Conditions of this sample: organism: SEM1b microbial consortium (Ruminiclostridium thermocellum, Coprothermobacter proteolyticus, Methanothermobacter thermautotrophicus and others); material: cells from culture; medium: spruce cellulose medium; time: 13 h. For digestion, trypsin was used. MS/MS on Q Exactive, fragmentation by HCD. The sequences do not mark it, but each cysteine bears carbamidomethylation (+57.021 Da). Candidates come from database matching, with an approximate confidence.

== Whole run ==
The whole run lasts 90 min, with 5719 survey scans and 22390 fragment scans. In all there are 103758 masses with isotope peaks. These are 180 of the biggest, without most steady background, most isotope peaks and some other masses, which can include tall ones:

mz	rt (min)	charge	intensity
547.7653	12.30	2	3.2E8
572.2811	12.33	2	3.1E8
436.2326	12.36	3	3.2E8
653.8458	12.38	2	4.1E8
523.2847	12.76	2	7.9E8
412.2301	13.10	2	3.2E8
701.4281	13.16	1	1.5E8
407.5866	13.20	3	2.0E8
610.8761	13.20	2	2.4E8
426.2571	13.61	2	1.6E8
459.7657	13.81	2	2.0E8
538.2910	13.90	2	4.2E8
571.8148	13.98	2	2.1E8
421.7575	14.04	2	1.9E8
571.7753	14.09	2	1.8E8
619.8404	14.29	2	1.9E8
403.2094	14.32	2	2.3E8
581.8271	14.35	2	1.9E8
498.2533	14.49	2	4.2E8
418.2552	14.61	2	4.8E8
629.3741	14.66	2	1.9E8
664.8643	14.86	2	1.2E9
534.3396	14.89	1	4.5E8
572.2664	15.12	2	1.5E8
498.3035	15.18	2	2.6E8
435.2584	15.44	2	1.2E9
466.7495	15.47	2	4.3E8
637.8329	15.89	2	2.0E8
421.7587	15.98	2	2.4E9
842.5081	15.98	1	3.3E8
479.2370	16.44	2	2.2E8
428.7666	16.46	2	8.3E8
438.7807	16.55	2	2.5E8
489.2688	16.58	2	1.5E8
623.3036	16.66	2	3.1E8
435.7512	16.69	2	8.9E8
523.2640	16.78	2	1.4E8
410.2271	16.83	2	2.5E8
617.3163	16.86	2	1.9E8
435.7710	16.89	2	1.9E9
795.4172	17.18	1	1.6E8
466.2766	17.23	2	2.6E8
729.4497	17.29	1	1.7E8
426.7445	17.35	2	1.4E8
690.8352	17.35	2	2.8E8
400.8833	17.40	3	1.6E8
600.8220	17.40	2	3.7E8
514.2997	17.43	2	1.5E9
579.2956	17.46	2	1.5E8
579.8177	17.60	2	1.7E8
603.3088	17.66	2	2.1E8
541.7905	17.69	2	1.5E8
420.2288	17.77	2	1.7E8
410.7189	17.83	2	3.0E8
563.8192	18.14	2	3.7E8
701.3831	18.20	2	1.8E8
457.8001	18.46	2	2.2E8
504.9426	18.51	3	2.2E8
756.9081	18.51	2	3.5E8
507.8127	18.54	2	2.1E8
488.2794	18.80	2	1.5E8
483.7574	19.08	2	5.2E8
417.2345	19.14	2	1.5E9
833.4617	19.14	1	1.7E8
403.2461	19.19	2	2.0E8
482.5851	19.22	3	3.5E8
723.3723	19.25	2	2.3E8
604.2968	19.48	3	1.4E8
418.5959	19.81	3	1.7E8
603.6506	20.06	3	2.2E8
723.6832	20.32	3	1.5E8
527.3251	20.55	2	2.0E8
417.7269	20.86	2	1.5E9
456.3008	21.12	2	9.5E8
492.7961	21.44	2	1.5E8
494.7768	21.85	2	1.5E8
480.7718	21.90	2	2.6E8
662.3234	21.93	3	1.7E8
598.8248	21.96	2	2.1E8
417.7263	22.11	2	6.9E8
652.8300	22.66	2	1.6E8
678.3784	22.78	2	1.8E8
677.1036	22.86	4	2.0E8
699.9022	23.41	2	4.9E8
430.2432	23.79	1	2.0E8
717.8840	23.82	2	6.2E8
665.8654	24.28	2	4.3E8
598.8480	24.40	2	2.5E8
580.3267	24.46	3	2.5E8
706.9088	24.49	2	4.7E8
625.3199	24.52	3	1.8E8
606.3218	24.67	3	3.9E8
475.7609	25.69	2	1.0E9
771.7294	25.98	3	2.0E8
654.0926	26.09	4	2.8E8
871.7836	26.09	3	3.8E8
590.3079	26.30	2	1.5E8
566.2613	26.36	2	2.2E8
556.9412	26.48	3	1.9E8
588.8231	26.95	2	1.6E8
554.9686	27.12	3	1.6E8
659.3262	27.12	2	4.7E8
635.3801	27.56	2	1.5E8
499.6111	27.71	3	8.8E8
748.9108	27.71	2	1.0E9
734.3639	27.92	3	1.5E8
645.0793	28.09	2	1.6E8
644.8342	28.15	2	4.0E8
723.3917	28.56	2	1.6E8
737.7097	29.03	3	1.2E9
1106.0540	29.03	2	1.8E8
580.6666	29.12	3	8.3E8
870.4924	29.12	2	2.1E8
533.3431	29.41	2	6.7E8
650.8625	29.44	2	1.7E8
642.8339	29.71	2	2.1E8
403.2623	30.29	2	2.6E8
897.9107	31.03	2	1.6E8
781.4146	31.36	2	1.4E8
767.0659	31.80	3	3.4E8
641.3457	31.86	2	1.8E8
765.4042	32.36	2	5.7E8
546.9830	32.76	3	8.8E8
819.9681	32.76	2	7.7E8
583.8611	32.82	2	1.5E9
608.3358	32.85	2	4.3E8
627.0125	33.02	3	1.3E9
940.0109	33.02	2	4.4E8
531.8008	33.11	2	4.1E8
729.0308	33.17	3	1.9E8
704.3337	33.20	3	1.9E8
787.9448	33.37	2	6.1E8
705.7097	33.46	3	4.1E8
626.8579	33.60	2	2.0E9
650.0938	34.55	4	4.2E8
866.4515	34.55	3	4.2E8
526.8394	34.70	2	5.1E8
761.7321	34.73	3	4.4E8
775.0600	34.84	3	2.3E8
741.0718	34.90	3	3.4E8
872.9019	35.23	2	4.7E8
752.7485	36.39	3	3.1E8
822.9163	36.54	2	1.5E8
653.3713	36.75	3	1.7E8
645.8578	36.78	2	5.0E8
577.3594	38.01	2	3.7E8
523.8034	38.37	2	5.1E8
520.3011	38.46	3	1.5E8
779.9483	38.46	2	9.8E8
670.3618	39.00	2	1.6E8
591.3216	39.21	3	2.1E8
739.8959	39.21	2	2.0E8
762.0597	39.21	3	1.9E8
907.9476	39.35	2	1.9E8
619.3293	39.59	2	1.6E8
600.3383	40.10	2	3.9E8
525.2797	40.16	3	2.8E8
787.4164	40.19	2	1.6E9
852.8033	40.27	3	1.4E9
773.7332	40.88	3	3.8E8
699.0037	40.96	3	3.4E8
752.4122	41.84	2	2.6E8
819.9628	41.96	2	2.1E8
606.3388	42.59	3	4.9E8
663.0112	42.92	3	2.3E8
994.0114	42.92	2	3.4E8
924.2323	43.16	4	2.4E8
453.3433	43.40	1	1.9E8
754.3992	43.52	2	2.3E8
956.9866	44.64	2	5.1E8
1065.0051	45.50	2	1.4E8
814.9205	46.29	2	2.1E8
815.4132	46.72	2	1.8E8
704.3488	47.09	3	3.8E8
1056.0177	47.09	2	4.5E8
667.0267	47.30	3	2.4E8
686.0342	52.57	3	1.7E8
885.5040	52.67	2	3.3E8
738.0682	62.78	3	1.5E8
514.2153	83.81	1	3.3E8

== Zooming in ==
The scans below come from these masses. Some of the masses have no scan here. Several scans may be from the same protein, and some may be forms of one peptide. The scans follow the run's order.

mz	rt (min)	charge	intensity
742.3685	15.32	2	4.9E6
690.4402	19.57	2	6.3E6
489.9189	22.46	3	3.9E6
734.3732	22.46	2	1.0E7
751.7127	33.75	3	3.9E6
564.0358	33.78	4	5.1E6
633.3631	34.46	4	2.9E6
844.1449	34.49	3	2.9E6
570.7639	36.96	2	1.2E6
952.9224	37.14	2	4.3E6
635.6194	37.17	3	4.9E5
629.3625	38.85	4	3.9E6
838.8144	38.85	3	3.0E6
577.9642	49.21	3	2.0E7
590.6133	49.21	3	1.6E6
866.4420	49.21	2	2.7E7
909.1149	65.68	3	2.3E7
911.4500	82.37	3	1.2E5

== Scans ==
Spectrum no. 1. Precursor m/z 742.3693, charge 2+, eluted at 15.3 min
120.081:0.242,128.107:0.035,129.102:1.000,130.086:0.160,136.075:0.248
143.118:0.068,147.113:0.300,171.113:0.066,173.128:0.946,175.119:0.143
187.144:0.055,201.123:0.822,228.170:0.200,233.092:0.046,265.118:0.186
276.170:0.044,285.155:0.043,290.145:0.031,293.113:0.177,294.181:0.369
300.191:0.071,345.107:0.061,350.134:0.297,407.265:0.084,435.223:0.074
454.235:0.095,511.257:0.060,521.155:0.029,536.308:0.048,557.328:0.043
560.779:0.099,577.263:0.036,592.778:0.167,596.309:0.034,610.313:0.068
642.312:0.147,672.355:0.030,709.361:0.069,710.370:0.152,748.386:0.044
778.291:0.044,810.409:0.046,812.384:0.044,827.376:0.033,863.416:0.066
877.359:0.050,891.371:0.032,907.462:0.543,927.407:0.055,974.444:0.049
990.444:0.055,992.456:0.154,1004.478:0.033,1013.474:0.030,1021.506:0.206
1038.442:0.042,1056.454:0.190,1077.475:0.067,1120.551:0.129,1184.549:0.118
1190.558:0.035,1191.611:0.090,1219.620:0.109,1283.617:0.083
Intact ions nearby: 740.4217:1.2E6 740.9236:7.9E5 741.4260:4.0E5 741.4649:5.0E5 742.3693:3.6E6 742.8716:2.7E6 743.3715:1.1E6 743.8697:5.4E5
Proposed sequence: TVVKEDM(+15.99)EEIFK (very high, 99%)
Ions assigned:
120.081:0.242 = imm F,128.107:0.035 = none,129.102:1.000 = y1-H2O,130.086:0.160 = y1-NH3,136.075:0.248 = none
143.118:0.068 = none,147.113:0.300 = y1,171.113:0.066 = none,173.128:0.946 = a2,175.119:0.143 = none
187.144:0.055 = none,201.123:0.822 = b2,228.170:0.200 = internal VK,233.092:0.046 = none,265.118:0.186 = none
276.170:0.044 = y2-H2O,285.155:0.043 = none,290.145:0.031 = none,293.113:0.177 = none,294.181:0.369 = y2
300.191:0.071 = b3,345.107:0.061 = none,350.134:0.297 = none,407.265:0.084 = y3,435.223:0.074 = none
454.235:0.095 = none,511.257:0.060 = none,521.155:0.029 = internal EDM(+15.99)E,536.308:0.048 = y4,557.328:0.043 = b5
560.779:0.099 = y9-CH4SO^2+,577.263:0.036 = none,592.778:0.167 = y9^2+,596.309:0.034 = none,610.313:0.068 = y10-CH4SO^2+
642.312:0.147 = y10^2+,672.355:0.030 = b6,709.361:0.069 = none,710.370:0.152 = p-CH4SO^2+,748.386:0.044 = y6-CH4SO
778.291:0.044 = none,810.409:0.046 = none,812.384:0.044 = y6,827.376:0.033 = none,863.416:0.066 = y7-CH4SO
877.359:0.050 = none,891.371:0.032 = none,907.462:0.543 = none,927.407:0.055 = y7,974.444:0.049 = none
990.444:0.055 = none,992.456:0.154 = y8-CH4SO,1004.478:0.033 = none,1013.474:0.030 = b9-CH4SO,1021.506:0.206 = none
1038.442:0.042 = y8-H2O,1056.454:0.190 = y8,1077.475:0.067 = b9,1120.551:0.129 = y9-CH4SO,1184.549:0.118 = y9
1190.558:0.035 = b10,1191.611:0.090 = none,1219.620:0.109 = y10-CH4SO,1283.617:0.083 = y10

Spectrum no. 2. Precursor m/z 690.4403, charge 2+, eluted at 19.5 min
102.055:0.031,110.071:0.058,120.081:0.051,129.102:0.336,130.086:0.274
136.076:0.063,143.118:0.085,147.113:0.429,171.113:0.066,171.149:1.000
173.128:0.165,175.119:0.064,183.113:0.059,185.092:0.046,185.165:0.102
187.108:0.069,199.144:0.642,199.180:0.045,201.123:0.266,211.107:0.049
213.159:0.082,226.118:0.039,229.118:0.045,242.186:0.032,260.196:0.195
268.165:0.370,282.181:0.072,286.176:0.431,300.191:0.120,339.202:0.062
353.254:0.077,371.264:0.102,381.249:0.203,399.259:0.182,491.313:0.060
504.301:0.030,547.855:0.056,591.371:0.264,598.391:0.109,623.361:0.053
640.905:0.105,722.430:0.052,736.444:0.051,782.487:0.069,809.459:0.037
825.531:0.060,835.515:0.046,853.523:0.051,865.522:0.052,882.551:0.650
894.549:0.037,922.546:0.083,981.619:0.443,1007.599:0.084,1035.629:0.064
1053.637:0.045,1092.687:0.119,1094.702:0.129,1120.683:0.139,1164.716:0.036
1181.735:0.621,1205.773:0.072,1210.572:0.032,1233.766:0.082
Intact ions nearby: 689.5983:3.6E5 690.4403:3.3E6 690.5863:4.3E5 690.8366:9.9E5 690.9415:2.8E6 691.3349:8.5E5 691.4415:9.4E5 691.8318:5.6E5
Proposed sequence: unidentified

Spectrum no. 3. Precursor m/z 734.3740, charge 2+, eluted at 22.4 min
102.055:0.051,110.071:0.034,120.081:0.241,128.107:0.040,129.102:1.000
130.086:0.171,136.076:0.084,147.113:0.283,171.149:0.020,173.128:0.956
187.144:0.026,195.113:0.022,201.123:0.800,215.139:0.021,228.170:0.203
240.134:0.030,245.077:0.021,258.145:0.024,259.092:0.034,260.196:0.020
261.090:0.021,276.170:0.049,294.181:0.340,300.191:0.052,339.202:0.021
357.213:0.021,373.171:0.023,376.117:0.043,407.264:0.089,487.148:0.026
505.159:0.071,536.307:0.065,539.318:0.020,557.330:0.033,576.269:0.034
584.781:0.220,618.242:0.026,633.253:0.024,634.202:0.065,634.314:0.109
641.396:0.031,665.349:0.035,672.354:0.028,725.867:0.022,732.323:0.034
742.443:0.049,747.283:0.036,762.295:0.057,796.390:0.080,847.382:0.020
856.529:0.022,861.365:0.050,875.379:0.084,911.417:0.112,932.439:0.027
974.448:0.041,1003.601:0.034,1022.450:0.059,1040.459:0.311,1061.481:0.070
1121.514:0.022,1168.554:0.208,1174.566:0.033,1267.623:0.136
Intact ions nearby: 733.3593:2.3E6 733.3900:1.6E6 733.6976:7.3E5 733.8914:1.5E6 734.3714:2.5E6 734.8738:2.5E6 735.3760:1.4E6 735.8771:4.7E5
Relative to scan 1, the neutral mass is about 15.99 Da lighter. The peaks in common include scan 1's b2, b3, b5, b6, y1, y2, y3 and y4. Shifted by that mass: that scan's b9 to 1061.481, b10 to 1174.566, y6 to 796.390, y7 to 911.417, y8 to 1040.459.
Proposed sequence: TVVKEDMEEIFK (very high, 99%)
Ions assigned:
102.055:0.051 = imm E,110.071:0.034 = none,120.081:0.241 = imm F,128.107:0.040 = none,129.102:1.000 = y1-H2O
130.086:0.171 = y1-NH3,136.076:0.084 = none,147.113:0.283 = y1,171.149:0.020 = none,173.128:0.956 = a2
187.144:0.026 = none,195.113:0.022 = none,201.123:0.800 = b2,215.139:0.021 = none,228.170:0.203 = internal VK
240.134:0.030 = internal KE-H2O,245.077:0.021 = internal ED,258.145:0.024 = internal KE,259.092:0.034 = internal EE,260.196:0.020 = none
261.090:0.021 = internal ME,276.170:0.049 = y2-H2O,294.181:0.340 = y2,300.191:0.052 = b3,339.202:0.021 = internal VKE-H2O
357.213:0.021 = internal VKE,373.171:0.023 = internal KED,376.117:0.043 = internal EDM,407.264:0.089 = y3,487.148:0.026 = none
505.159:0.071 = internal EDME,536.307:0.065 = y4,539.318:0.020 = b5-H2O,557.330:0.033 = b5,576.269:0.034 = y9-NH3^2+
584.781:0.220 = y9^2+,618.242:0.026 = none,633.253:0.024 = none,634.202:0.065 = none,634.314:0.109 = y10^2+
641.396:0.031 = none,665.349:0.035 = y5,672.354:0.028 = b6,725.867:0.022 = none,732.323:0.034 = none
742.443:0.049 = none,747.283:0.036 = none,762.295:0.057 = none,796.390:0.080 = y6,847.382:0.020 = none
856.529:0.022 = none,861.365:0.050 = none,875.379:0.084 = none,911.417:0.112 = y7,932.439:0.027 = b8
974.448:0.041 = none,1003.601:0.034 = none,1022.450:0.059 = y8-H2O,1040.459:0.311 = y8,1061.481:0.070 = b9
1121.514:0.022 = none,1168.554:0.208 = y9,1174.566:0.033 = b10,1267.623:0.136 = y10

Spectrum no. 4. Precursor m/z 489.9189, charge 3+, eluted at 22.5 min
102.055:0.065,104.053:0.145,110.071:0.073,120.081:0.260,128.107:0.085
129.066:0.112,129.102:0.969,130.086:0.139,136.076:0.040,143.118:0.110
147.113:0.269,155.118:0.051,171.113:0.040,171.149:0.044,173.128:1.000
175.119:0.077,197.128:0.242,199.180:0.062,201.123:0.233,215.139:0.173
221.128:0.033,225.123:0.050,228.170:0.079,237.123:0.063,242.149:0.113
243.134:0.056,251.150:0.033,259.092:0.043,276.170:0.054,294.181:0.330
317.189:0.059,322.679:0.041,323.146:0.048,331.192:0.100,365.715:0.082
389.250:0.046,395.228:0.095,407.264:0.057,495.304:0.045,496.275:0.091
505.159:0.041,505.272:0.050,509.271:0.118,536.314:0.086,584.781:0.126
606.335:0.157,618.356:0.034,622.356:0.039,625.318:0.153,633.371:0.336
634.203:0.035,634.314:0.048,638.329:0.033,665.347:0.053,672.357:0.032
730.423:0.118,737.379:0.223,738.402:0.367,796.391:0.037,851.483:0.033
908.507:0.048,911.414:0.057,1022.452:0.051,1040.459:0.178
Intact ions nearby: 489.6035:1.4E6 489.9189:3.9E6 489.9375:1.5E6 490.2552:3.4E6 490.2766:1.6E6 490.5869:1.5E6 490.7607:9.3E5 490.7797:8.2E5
The same neutral mass as scan 3, in a different charge state and at about the same time. Recurring here: that scan's y2, y3, y5, y6, y7, y8, y9^2+ and y10^2+.
Proposed sequence: TVVKEDMEEIFK (very high, 99%)
Ions assigned:
102.055:0.065 = imm E,104.053:0.145 = imm M,110.071:0.073 = none,120.081:0.260 = imm F,128.107:0.085 = none
129.066:0.112 = none,129.102:0.969 = y1-H2O,130.086:0.139 = y1-NH3,136.076:0.040 = none,143.118:0.110 = none
147.113:0.269 = y1,155.118:0.051 = none,171.113:0.040 = none,171.149:0.044 = none,173.128:1.000 = a2
175.119:0.077 = none,197.128:0.242 = none,199.180:0.062 = none,201.123:0.233 = b2,215.139:0.173 = none
221.128:0.033 = none,225.123:0.050 = none,228.170:0.079 = none,237.123:0.063 = none,242.149:0.113 = none
243.134:0.056 = none,251.150:0.033 = none,259.092:0.043 = none,276.170:0.054 = y2-H2O,294.181:0.330 = y2
317.189:0.059 = none,322.679:0.041 = none,323.146:0.048 = none,331.192:0.100 = none,365.715:0.082 = none
389.250:0.046 = none,395.228:0.095 = none,407.264:0.057 = y3,495.304:0.045 = none,496.275:0.091 = none
505.159:0.041 = internal EDME,505.272:0.050 = none,509.271:0.118 = none,536.314:0.086 = none,584.781:0.126 = y9^2+
606.335:0.157 = none,618.356:0.034 = none,622.356:0.039 = none,625.318:0.153 = none,633.371:0.336 = none
634.203:0.035 = none,634.314:0.048 = y10^2+,638.329:0.033 = none,665.347:0.053 = y5,672.357:0.032 = b6
730.423:0.118 = none,737.379:0.223 = none,738.402:0.367 = none,796.391:0.037 = y6,851.483:0.033 = none
908.507:0.048 = none,911.414:0.057 = y7,1022.452:0.051 = y8-H2O,1040.459:0.178 = y8

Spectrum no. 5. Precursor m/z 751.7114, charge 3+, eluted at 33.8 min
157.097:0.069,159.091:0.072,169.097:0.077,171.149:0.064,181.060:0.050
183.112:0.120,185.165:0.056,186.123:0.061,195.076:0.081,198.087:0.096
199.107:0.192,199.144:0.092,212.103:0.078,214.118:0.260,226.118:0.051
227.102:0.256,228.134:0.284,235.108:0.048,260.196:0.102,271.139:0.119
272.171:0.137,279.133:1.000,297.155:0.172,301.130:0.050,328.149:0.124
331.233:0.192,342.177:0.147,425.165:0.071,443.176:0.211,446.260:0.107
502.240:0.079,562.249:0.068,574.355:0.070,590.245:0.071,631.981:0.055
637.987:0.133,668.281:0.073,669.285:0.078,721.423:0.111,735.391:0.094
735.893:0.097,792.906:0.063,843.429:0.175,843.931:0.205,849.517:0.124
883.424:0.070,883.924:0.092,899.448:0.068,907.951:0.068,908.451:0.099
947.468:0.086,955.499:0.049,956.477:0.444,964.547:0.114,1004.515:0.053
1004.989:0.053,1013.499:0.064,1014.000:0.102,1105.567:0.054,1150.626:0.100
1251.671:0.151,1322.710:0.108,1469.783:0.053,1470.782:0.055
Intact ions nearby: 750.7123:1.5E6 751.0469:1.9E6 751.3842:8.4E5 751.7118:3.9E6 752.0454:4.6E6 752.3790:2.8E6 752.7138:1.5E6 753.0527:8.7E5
Proposed sequence: AGVNPETDFATWDKFKDALK (very high, 99%)
Ions assigned:
157.097:0.069 = none,159.091:0.072 = imm W,169.097:0.077 = none,171.149:0.064 = none,181.060:0.050 = none
183.112:0.120 = none,185.165:0.056 = none,186.123:0.061 = none,195.076:0.081 = none,198.087:0.096 = none
199.107:0.192 = none,199.144:0.092 = none,212.103:0.078 = none,214.118:0.260 = none,226.118:0.051 = none
227.102:0.256 = none,228.134:0.284 = b3,235.108:0.048 = none,260.196:0.102 = y2,271.139:0.119 = internal GVN
272.171:0.137 = none,279.133:1.000 = none,297.155:0.172 = none,301.130:0.050 = none,328.149:0.124 = internal PET
331.233:0.192 = y3,342.177:0.147 = b4,425.165:0.071 = none,443.176:0.211 = internal PETD,446.260:0.107 = y4
502.240:0.079 = none,562.249:0.068 = none,574.355:0.070 = y5,590.245:0.071 = internal PETDF,631.981:0.055 = none
637.987:0.133 = none,668.281:0.073 = none,669.285:0.078 = none,721.423:0.111 = y6,735.391:0.094 = y12^2+
735.893:0.097 = y12^2+ 13C,792.906:0.063 = y13^2+,843.429:0.175 = y14^2+,843.931:0.205 = y14^2+ 13C,849.517:0.124 = y7
883.424:0.070 = none,883.924:0.092 = none,899.448:0.068 = none,907.951:0.068 = y15^2+,908.451:0.099 = y15^2+ 13C
947.468:0.086 = y16-H2O^2+,955.499:0.049 = none,956.477:0.444 = y16^2+,964.547:0.114 = y8,1004.515:0.053 = none
1004.989:0.053 = y17-NH3^2+,1013.499:0.064 = y17^2+,1014.000:0.102 = y17^2+ 13C,1105.567:0.054 = none,1150.626:0.100 = y9
1251.671:0.151 = y10,1322.710:0.108 = y11,1469.783:0.053 = y12,1470.782:0.055 = y12 13C

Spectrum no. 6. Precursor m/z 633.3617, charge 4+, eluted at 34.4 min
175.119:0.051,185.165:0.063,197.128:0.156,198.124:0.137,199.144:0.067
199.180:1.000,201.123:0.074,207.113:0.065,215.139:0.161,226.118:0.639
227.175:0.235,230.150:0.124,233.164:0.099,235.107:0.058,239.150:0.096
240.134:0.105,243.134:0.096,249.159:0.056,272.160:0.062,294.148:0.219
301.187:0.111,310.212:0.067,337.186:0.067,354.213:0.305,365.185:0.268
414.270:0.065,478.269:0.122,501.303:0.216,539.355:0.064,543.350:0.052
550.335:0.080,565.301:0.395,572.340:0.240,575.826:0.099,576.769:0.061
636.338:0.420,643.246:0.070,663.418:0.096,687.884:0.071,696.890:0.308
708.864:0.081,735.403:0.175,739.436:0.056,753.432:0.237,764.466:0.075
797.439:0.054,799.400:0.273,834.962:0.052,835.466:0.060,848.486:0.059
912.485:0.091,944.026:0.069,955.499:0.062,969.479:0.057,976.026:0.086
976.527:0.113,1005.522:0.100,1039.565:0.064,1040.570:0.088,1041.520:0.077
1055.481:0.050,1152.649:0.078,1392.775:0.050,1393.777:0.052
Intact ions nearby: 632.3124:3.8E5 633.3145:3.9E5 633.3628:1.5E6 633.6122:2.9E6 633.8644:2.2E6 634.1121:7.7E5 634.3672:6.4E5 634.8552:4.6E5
Proposed sequence: LIPQKPVLTKEEIELYASLAM(+15.99)K (high, 90%)
Ions assigned:
175.119:0.051 = none,185.165:0.063 = none,197.128:0.156 = none,198.124:0.137 = none,199.144:0.067 = none
199.180:1.000 = a2,201.123:0.074 = none,207.113:0.065 = none,215.139:0.161 = none,226.118:0.639 = none
227.175:0.235 = b2,230.150:0.124 = y2-CH4SO,233.164:0.099 = none,235.107:0.058 = none,239.150:0.096 = none
240.134:0.105 = none,243.134:0.096 = none,249.159:0.056 = none,272.160:0.062 = internal ASL,294.148:0.219 = y2
301.187:0.111 = y3-CH4SO,310.212:0.067 = internal PVL,337.186:0.067 = none,354.213:0.305 = internal PQK,365.185:0.268 = y3
414.270:0.065 = y4-CH4SO,478.269:0.122 = y4,501.303:0.216 = y5-CH4SO,539.355:0.064 = internal PVLTK,543.350:0.052 = none
550.335:0.080 = internal PQKPV,565.301:0.395 = y5,572.340:0.240 = y6-CH4SO,575.826:0.099 = none,576.769:0.061 = none
636.338:0.420 = y6,643.246:0.070 = none,663.418:0.096 = internal PQKPVL,687.884:0.071 = none,696.890:0.308 = none
708.864:0.081 = none,735.403:0.175 = y7-CH4SO,739.436:0.056 = none,753.432:0.237 = none,764.466:0.075 = none
797.439:0.054 = none,799.400:0.273 = y7,834.962:0.052 = none,835.466:0.060 = none,848.486:0.059 = y8-CH4SO
912.485:0.091 = y8,944.026:0.069 = y17-CH4SO^2+,955.499:0.062 = none,969.479:0.057 = none,976.026:0.086 = y17^2+
976.527:0.113 = y17^2+ 13C,1005.522:0.100 = none,1039.565:0.064 = none,1040.570:0.088 = none,1041.520:0.077 = y9
1055.481:0.050 = none,1152.649:0.078 = none,1392.775:0.050 = none,1393.777:0.052 = none

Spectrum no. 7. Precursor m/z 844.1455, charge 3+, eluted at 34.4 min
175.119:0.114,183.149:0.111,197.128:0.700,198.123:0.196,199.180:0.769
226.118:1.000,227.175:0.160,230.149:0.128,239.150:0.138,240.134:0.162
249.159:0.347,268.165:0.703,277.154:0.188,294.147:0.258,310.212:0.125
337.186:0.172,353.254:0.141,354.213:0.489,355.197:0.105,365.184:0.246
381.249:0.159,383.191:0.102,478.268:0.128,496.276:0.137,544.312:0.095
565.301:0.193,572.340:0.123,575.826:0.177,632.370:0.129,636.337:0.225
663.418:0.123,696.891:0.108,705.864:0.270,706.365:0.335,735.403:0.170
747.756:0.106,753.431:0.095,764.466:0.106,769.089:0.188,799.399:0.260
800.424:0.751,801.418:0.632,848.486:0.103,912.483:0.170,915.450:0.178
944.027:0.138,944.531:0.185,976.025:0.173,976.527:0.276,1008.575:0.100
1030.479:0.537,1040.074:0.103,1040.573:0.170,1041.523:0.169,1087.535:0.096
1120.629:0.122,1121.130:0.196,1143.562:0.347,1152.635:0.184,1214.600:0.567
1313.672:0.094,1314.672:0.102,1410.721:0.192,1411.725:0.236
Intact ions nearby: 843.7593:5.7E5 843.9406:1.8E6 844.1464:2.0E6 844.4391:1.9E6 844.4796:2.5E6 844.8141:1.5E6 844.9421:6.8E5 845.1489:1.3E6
Same neutral mass as scan 6, at another charge and at about the same time. Shared peaks include scan 6's y3, y4, y5, y6, y7, y8, y9 and y17^2+.
Proposed sequence: LIPQKPVLTKEEIELYASLAM(+15.99)K (very high, 99%)
Ions assigned:
175.119:0.114 = none,183.149:0.111 = none,197.128:0.700 = none,198.123:0.196 = none,199.180:0.769 = a2
226.118:1.000 = none,227.175:0.160 = b2,230.149:0.128 = y2-CH4SO,239.150:0.138 = none,240.134:0.162 = none
249.159:0.347 = none,268.165:0.703 = none,277.154:0.188 = none,294.147:0.258 = y2,310.212:0.125 = none
337.186:0.172 = none,353.254:0.141 = none,354.213:0.489 = none,355.197:0.105 = none,365.184:0.246 = y3
381.249:0.159 = none,383.191:0.102 = none,478.268:0.128 = y4,496.276:0.137 = none,544.312:0.095 = none
565.301:0.193 = y5,572.340:0.123 = y6-CH4SO,575.826:0.177 = none,632.370:0.129 = none,636.337:0.225 = y6
663.418:0.123 = none,696.891:0.108 = none,705.864:0.270 = none,706.365:0.335 = none,735.403:0.170 = y7-CH4SO
747.756:0.106 = none,753.431:0.095 = none,764.466:0.106 = none,769.089:0.188 = none,799.399:0.260 = y7
800.424:0.751 = none,801.418:0.632 = none,848.486:0.103 = y8-CH4SO,912.483:0.170 = y8,915.450:0.178 = none
944.027:0.138 = y17-CH4SO^2+,944.531:0.185 = y17-CH4SO^2+ 13C,976.025:0.173 = y17^2+,976.527:0.276 = y17^2+ 13C,1008.575:0.100 = none
1030.479:0.537 = none,1040.074:0.103 = y18^2+,1040.573:0.170 = y18^2+ 13C,1041.523:0.169 = y9,1087.535:0.096 = none
1120.629:0.122 = y20-CH4SO^2+,1121.130:0.196 = y20-CH4SO^2+ 13C,1143.562:0.347 = none,1152.635:0.184 = y20^2+,1214.600:0.567 = none
1313.672:0.094 = none,1314.672:0.102 = none,1410.721:0.192 = none,1411.725:0.236 = none

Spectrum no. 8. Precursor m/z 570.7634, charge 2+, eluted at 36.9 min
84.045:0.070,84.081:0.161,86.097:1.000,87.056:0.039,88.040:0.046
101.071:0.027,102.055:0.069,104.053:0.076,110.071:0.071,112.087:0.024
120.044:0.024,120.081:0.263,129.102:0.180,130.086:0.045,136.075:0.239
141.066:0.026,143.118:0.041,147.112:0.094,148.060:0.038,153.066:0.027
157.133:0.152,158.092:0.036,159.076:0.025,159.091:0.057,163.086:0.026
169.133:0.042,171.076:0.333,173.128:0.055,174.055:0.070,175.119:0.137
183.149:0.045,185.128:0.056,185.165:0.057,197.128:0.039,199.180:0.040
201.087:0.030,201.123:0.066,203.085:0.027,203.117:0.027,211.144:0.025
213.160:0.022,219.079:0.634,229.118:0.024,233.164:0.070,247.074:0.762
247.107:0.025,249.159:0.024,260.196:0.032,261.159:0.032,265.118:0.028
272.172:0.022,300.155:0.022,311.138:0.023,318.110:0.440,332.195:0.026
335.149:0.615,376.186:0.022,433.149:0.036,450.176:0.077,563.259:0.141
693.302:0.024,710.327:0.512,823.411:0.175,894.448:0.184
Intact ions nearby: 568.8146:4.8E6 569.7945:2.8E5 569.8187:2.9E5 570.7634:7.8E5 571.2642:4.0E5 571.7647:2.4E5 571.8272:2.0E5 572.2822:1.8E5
Proposed sequence: DMAIFLDCR (very high, 99%)
Ions assigned:
84.045:0.070 = none,84.081:0.161 = none,86.097:1.000 = imm L/I,87.056:0.039 = none,88.040:0.046 = a1
101.071:0.027 = none,102.055:0.069 = none,104.053:0.076 = imm M,110.071:0.071 = none,112.087:0.024 = imm R-NH3
120.044:0.024 = none,120.081:0.263 = imm F,129.102:0.180 = none,130.086:0.045 = none,136.075:0.239 = none
141.066:0.026 = none,143.118:0.041 = none,147.112:0.094 = none,148.060:0.038 = none,153.066:0.027 = none
157.133:0.152 = internal AI-CO,158.092:0.036 = y1-NH3,159.076:0.025 = none,159.091:0.057 = none,163.086:0.026 = none
169.133:0.042 = none,171.076:0.333 = none,173.128:0.055 = none,174.055:0.070 = none,175.119:0.137 = y1
183.149:0.045 = none,185.128:0.056 = internal AI,185.165:0.057 = none,197.128:0.039 = none,199.180:0.040 = none
201.087:0.030 = none,201.123:0.066 = internal LD-CO,203.085:0.027 = internal MA,203.117:0.027 = none,211.144:0.025 = none
213.160:0.022 = none,219.079:0.634 = a2,229.118:0.024 = internal LD,233.164:0.070 = internal IF-CO,247.074:0.762 = b2
247.107:0.025 = none,249.159:0.024 = none,260.196:0.032 = none,261.159:0.032 = internal IF,265.118:0.028 = none
272.172:0.022 = none,300.155:0.022 = none,311.138:0.023 = none,318.110:0.440 = b3,332.195:0.026 = internal AIF
335.149:0.615 = y2,376.186:0.022 = internal FLD,433.149:0.036 = y3-NH3,450.176:0.077 = y3,563.259:0.141 = y4
693.302:0.024 = y5-NH3,710.327:0.512 = y5,823.411:0.175 = y6,894.448:0.184 = y7

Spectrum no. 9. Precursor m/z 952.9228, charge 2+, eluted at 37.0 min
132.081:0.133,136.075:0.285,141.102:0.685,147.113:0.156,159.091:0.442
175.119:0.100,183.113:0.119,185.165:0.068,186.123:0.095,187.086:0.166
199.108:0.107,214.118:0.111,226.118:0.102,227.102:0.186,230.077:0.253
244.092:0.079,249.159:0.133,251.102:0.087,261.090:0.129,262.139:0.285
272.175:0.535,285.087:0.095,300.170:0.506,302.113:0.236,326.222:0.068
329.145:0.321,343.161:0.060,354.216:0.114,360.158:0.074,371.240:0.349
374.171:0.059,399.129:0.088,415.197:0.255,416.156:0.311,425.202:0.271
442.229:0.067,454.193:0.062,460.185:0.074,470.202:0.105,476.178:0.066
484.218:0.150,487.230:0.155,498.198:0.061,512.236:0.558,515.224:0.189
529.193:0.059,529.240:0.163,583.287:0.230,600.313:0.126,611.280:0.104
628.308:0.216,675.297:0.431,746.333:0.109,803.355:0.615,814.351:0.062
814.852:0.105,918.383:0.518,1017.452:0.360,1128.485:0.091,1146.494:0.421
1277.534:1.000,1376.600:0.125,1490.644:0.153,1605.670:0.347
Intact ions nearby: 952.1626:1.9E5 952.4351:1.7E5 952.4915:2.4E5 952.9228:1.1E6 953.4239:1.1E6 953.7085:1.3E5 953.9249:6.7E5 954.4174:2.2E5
Proposed sequence: IWDNVMEVDGAYSYDK (very high, 99%)
Ions assigned:
132.081:0.133 = none,136.075:0.285 = imm Y,141.102:0.685 = none,147.113:0.156 = y1,159.091:0.442 = imm W
175.119:0.100 = none,183.113:0.119 = none,185.165:0.068 = none,186.123:0.095 = internal NV-CO,187.086:0.166 = none
199.108:0.107 = none,214.118:0.111 = internal NV,226.118:0.102 = none,227.102:0.186 = none,230.077:0.253 = internal DN
244.092:0.079 = internal DGA,249.159:0.133 = none,251.102:0.087 = internal YS,261.090:0.129 = internal ME,262.139:0.285 = y2
272.175:0.535 = a2,285.087:0.095 = none,300.170:0.506 = b2,302.113:0.236 = internal WD,326.222:0.068 = none
329.145:0.321 = internal DNV,343.161:0.060 = internal VDGA,354.216:0.114 = none,360.158:0.074 = internal VME,371.240:0.349 = none
374.171:0.059 = none,399.129:0.088 = none,415.197:0.255 = b3,416.156:0.311 = internal WDN,425.202:0.271 = y3
442.229:0.067 = none,454.193:0.062 = none,460.185:0.074 = internal DNVM,470.202:0.105 = none,476.178:0.066 = none
484.218:0.150 = none,487.230:0.155 = none,498.198:0.061 = none,512.236:0.558 = y4,515.224:0.189 = internal WDNV
529.193:0.059 = internal YSYD,529.240:0.163 = b4,583.287:0.230 = none,600.313:0.126 = a5,611.280:0.104 = b5-NH3
628.308:0.216 = b5,675.297:0.431 = y5,746.333:0.109 = y6,803.355:0.615 = y7,814.351:0.062 = none
814.852:0.105 = none,918.383:0.518 = y8,1017.452:0.360 = y9,1128.485:0.091 = y10-H2O,1146.494:0.421 = y10
1277.534:1.000 = y11,1376.600:0.125 = y12,1490.644:0.153 = y13,1605.670:0.347 = y14

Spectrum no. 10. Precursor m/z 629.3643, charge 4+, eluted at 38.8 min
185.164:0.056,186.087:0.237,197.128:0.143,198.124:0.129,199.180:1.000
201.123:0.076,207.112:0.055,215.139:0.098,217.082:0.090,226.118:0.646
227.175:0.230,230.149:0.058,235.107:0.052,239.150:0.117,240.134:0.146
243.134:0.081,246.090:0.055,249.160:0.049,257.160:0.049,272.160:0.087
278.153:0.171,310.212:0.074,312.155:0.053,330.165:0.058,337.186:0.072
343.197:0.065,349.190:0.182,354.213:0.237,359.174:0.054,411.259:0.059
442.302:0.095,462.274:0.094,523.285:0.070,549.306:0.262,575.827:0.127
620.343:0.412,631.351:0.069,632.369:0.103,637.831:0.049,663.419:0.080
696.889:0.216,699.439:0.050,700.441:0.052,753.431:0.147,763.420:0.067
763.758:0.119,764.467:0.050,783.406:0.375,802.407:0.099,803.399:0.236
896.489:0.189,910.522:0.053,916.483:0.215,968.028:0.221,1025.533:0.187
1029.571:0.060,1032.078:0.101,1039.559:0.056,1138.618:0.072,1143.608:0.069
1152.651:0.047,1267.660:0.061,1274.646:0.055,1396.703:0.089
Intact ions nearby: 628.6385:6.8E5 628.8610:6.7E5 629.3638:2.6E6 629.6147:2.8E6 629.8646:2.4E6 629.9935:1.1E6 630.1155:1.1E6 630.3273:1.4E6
Against scan 7, the neutral mass is about 15.99 Da lighter. Recurring here: scan 7's b2. Shifted by that mass: scan 7's y2 to 278.153, y3 to 349.190, y4 to 462.274, y5 to 549.306, y6 to 620.343.
Proposed sequence: LIPQKPVLTKEEIELYASLAMK (very high, 99%)
Ions assigned:
185.164:0.056 = none,186.087:0.237 = none,197.128:0.143 = internal PV,198.124:0.129 = internal PQ-CO,199.180:1.000 = a2
201.123:0.076 = internal SL,207.112:0.055 = internal YA-CO,215.139:0.098 = internal LT,217.082:0.090 = none,226.118:0.646 = internal PQ
227.175:0.230 = b2,230.149:0.058 = internal TK,235.107:0.052 = internal YA,239.150:0.117 = none,240.134:0.146 = none
243.134:0.081 = internal EI,246.090:0.055 = none,249.160:0.049 = none,257.160:0.049 = internal QK,272.160:0.087 = internal ASL
278.153:0.171 = y2,310.212:0.074 = internal PVL,312.155:0.053 = none,330.165:0.058 = none,337.186:0.072 = none
343.197:0.065 = internal ASLA,349.190:0.182 = y3,354.213:0.237 = internal PQK,359.174:0.054 = none,411.259:0.059 = internal PVLT
442.302:0.095 = internal VLTK,462.274:0.094 = y4,523.285:0.070 = none,549.306:0.262 = y5,575.827:0.127 = none
620.343:0.412 = y6,631.351:0.069 = none,632.369:0.103 = b16^3+,637.831:0.049 = none,663.419:0.080 = internal PQKPVL
696.889:0.216 = none,699.439:0.050 = none,700.441:0.052 = none,753.431:0.147 = none,763.420:0.067 = y20^3+
763.758:0.119 = y20^3+ 13C,764.467:0.050 = none,783.406:0.375 = y7,802.407:0.099 = none,803.399:0.236 = none
896.489:0.189 = y8,910.522:0.053 = none,916.483:0.215 = none,968.028:0.221 = y17^2+,1025.533:0.187 = y9
1029.571:0.060 = none,1032.078:0.101 = y18^2+,1039.559:0.056 = none,1138.618:0.072 = y10,1143.608:0.069 = none
1152.651:0.047 = none,1267.660:0.061 = y11,1274.646:0.055 = none,1396.703:0.089 = y12
Likely also present: ANVSEIMNIIGDVDNKR, charge 3, m/z 629.99; its peaks: b2 186.087, y5 631.351, y7 803.399, y8 916.483, y9 1029.571, y10 1143.608, y11 1274.646

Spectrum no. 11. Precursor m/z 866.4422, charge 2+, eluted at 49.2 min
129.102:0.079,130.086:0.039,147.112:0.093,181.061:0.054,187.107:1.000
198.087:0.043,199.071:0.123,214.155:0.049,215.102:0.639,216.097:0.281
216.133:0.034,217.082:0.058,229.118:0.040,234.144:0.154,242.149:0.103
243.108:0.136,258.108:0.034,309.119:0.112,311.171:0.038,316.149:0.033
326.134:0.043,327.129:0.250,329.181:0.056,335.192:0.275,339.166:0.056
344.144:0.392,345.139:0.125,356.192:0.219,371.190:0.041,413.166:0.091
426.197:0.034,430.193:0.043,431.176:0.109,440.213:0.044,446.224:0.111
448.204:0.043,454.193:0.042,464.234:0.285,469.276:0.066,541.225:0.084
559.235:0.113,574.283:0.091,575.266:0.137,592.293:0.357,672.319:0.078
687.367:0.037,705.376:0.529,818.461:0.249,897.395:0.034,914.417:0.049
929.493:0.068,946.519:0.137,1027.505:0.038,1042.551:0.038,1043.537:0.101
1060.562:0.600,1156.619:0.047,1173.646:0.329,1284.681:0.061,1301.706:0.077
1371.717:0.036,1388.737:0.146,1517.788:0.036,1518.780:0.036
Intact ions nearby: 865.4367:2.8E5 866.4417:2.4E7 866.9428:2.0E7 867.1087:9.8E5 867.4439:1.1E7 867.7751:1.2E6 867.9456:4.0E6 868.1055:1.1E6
Proposed sequence: DVESQINQILQETSK (very high, 99%)
Ions assigned:
129.102:0.079 = y1-H2O,130.086:0.039 = y1-NH3,147.112:0.093 = y1,181.061:0.054 = none,187.107:1.000 = a2
198.087:0.043 = internal SQ-H2O,199.071:0.123 = internal ES-H2O,214.155:0.049 = internal QI-CO,215.102:0.639 = b2,216.097:0.281 = internal SQ
216.133:0.034 = y2-H2O,217.082:0.058 = internal ES,229.118:0.040 = internal VE,234.144:0.154 = y2,242.149:0.103 = internal QI
243.108:0.136 = internal NQ,258.108:0.034 = internal QE,309.119:0.112 = none,311.171:0.038 = internal SQI-H2O,316.149:0.033 = a3
326.134:0.043 = b3-H2O,327.129:0.250 = internal ESQ-H2O,329.181:0.056 = internal SQI,335.192:0.275 = y3,339.166:0.056 = none
344.144:0.392 = b3,345.139:0.125 = internal ESQ,356.192:0.219 = internal QIN,371.190:0.041 = internal LQE,413.166:0.091 = b4-H2O
426.197:0.034 = none,430.193:0.043 = none,431.176:0.109 = b4,440.213:0.044 = none,446.224:0.111 = y4-H2O
448.204:0.043 = none,454.193:0.042 = none,464.234:0.285 = y4,469.276:0.066 = internal INQI,541.225:0.084 = b5-H2O
559.235:0.113 = b5,574.283:0.091 = y5-H2O,575.266:0.137 = y5-NH3,592.293:0.357 = y5,672.319:0.078 = b6
687.367:0.037 = y6-H2O,705.376:0.529 = y6,818.461:0.249 = y7,897.395:0.034 = b8-NH3,914.417:0.049 = b8
929.493:0.068 = y8-NH3,946.519:0.137 = y8,1027.505:0.038 = b9,1042.551:0.038 = y9-H2O,1043.537:0.101 = y9-NH3
1060.562:0.600 = y9,1156.619:0.047 = y10-NH3,1173.646:0.329 = y10,1284.681:0.061 = y11-NH3,1301.706:0.077 = y11
1371.717:0.036 = y12-NH3,1388.737:0.146 = y12,1517.788:0.036 = y13,1518.780:0.036 = y13 13C

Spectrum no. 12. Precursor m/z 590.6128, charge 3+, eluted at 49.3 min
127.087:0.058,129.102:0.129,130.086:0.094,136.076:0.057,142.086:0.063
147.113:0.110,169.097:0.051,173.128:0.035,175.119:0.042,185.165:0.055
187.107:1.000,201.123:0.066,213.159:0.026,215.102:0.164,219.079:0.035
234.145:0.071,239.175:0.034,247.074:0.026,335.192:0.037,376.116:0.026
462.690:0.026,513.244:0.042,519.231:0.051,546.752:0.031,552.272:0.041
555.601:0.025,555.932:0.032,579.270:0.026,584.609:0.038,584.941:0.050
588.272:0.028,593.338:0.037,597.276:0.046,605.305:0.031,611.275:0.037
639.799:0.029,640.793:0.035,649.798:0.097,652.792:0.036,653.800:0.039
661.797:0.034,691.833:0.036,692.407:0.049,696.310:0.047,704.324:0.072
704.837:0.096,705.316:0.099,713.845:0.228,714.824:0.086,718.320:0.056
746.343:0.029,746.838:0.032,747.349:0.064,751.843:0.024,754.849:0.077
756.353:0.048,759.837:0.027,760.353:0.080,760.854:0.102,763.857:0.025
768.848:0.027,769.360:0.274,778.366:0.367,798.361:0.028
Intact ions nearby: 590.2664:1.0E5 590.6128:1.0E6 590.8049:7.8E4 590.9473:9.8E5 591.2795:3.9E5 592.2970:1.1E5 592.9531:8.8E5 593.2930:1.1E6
Proposed sequence: not identified

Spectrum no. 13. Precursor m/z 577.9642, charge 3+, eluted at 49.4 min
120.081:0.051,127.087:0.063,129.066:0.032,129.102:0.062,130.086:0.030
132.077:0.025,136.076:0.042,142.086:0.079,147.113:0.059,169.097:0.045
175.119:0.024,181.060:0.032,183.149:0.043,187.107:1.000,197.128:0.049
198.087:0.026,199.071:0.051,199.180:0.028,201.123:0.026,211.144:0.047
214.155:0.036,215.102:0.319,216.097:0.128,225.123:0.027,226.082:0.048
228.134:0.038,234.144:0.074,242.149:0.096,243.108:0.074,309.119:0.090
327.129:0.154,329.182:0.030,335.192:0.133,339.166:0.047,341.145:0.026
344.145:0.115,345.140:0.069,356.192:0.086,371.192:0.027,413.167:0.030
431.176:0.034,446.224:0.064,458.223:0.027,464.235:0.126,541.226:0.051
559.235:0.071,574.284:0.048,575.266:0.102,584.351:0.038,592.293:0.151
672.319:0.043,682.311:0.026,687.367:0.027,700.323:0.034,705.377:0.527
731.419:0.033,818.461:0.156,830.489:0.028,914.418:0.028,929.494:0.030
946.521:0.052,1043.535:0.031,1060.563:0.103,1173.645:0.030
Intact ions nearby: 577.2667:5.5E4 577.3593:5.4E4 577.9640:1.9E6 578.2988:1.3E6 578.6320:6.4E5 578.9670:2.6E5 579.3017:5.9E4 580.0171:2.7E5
Same neutral mass as scan 11, at another charge and at about the same time. Recurring here: that scan's y3, y4, y5, y6, y7, y8, y9 and y10.
Proposed sequence: DVESQINQILQETSK (very high, 99%)
Ions assigned:
120.081:0.051 = none,127.087:0.063 = none,129.066:0.032 = none,129.102:0.062 = y1-H2O,130.086:0.030 = y1-NH3
132.077:0.025 = none,136.076:0.042 = none,142.086:0.079 = none,147.113:0.059 = y1,169.097:0.045 = none
175.119:0.024 = none,181.060:0.032 = none,183.149:0.043 = none,187.107:1.000 = a2,197.128:0.049 = none
198.087:0.026 = internal SQ-H2O,199.071:0.051 = none,199.180:0.028 = none,201.123:0.026 = none,211.144:0.047 = none
214.155:0.036 = internal QI-CO,215.102:0.319 = b2,216.097:0.128 = internal SQ,225.123:0.027 = none,226.082:0.048 = none
228.134:0.038 = internal IN,234.144:0.074 = y2,242.149:0.096 = internal QI,243.108:0.074 = internal NQ,309.119:0.090 = none
327.129:0.154 = internal ESQ-H2O,329.182:0.030 = internal SQI,335.192:0.133 = y3,339.166:0.047 = none,341.145:0.026 = none
344.145:0.115 = b3,345.140:0.069 = internal ESQ,356.192:0.086 = internal QIN,371.192:0.027 = internal LQE,413.167:0.030 = b4-H2O
431.176:0.034 = b4,446.224:0.064 = y4-H2O,458.223:0.027 = internal ESQI,464.235:0.126 = y4,541.226:0.051 = b5-H2O
559.235:0.071 = b5,574.284:0.048 = y5-H2O,575.266:0.102 = y5-NH3,584.351:0.038 = none,592.293:0.151 = y5
672.319:0.043 = b6,682.311:0.026 = none,687.367:0.027 = y6-H2O,700.323:0.034 = none,705.377:0.527 = y6
731.419:0.033 = none,818.461:0.156 = y7,830.489:0.028 = none,914.418:0.028 = b8,929.494:0.030 = y8-NH3
946.521:0.052 = y8,1043.535:0.031 = y9-NH3,1060.563:0.103 = y9,1173.645:0.030 = y10

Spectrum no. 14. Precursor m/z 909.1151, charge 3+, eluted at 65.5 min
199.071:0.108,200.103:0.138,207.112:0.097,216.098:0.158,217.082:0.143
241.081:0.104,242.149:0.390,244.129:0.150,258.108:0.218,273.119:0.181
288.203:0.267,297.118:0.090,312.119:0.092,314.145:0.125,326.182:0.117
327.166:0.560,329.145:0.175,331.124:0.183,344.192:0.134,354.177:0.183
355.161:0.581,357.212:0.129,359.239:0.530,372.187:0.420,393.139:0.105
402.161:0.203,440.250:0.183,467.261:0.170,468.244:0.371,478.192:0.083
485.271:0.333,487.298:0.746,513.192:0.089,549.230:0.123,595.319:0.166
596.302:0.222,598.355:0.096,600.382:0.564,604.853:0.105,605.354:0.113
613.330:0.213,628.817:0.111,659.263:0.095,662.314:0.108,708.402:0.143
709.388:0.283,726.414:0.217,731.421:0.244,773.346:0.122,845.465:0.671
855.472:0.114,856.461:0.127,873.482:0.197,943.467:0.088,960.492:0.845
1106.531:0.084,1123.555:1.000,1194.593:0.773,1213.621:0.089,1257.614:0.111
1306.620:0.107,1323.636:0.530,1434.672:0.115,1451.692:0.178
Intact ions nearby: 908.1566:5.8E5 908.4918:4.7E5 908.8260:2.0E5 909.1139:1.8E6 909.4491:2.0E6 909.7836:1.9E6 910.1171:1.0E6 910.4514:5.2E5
Proposed sequence: no reliable match

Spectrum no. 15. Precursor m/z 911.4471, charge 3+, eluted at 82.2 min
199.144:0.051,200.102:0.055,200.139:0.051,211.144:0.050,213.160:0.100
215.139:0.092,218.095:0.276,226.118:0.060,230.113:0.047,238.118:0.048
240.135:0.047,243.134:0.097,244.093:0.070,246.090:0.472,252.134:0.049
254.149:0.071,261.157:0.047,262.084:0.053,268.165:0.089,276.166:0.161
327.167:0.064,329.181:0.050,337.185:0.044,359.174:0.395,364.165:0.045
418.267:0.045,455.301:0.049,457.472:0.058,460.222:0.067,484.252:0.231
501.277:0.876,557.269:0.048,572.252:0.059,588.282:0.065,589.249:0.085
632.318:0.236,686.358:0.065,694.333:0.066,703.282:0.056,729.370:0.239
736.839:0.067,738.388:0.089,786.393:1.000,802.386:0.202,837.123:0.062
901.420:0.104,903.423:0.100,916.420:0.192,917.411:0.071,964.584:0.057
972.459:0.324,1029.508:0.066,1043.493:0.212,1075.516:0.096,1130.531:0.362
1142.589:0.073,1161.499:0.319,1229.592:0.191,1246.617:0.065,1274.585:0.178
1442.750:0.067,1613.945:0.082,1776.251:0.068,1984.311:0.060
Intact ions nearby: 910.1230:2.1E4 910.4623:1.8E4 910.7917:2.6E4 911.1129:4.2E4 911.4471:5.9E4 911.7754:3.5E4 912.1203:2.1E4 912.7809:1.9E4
Proposed sequence: unknown

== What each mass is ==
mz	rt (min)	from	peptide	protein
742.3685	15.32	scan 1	TVVKEDM(+15.99)EEIFK	Iron-containing alcohol dehydrogenase (A3DIK0)
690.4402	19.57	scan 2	no label	-
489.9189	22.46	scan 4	TVVKEDMEEIFK	Iron-containing alcohol dehydrogenase (A3DIK0)
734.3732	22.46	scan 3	TVVKEDMEEIFK	Iron-containing alcohol dehydrogenase (A3DIK0)
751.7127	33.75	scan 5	AGVNPETDFATWDKFKDALK	Extracellular solute-binding protein family 1 (A3DE73)
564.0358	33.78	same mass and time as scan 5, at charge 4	AGVNPETDFATWDKFKDALK	Extracellular solute-binding protein family 1 (A3DE73)
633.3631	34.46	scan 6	LIPQKPVLTKEEIELYASLAM(+15.99)K	Iron-containing alcohol dehydrogenase (A3DIK0)
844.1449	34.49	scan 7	LIPQKPVLTKEEIELYASLAM(+15.99)K	Iron-containing alcohol dehydrogenase (A3DIK0)
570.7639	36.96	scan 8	DMAIFLDCR	galK
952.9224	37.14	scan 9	IWDNVMEVDGAYSYDK	Extracellular solute-binding protein family 1 (A3DE73)
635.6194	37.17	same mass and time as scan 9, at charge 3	IWDNVMEVDGAYSYDK	Extracellular solute-binding protein family 1 (A3DE73)
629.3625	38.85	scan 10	LIPQKPVLTKEEIELYASLAMK	Iron-containing alcohol dehydrogenase (A3DIK0)
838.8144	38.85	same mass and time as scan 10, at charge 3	LIPQKPVLTKEEIELYASLAMK	Iron-containing alcohol dehydrogenase (A3DIK0)
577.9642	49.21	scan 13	DVESQINQILQETSK	Extracellular solute-binding protein family 1 (A3DE73)
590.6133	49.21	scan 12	no label	-
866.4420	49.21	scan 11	DVESQINQILQETSK	Extracellular solute-binding protein family 1 (A3DE73)
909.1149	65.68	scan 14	no label	-
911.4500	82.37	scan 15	no label	-

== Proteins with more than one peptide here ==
- Scans 1, 3, 4, 6, 7 and 10: 2 peptides of Iron-containing alcohol dehydrogenase (Cthe_2579, A3DIK0, Acetivibrio thermocellus). These scans cover residues 320-341 and 351-362 of its 368 residues.
- Scans 5, 9, 11 and 13: 3 peptides of Extracellular solute-binding protein family 1 (Cthe_1020, A3DE73, Acetivibrio thermocellus). These scans cover residues 177-196, 423-438 and 445-459 of its 459 residues.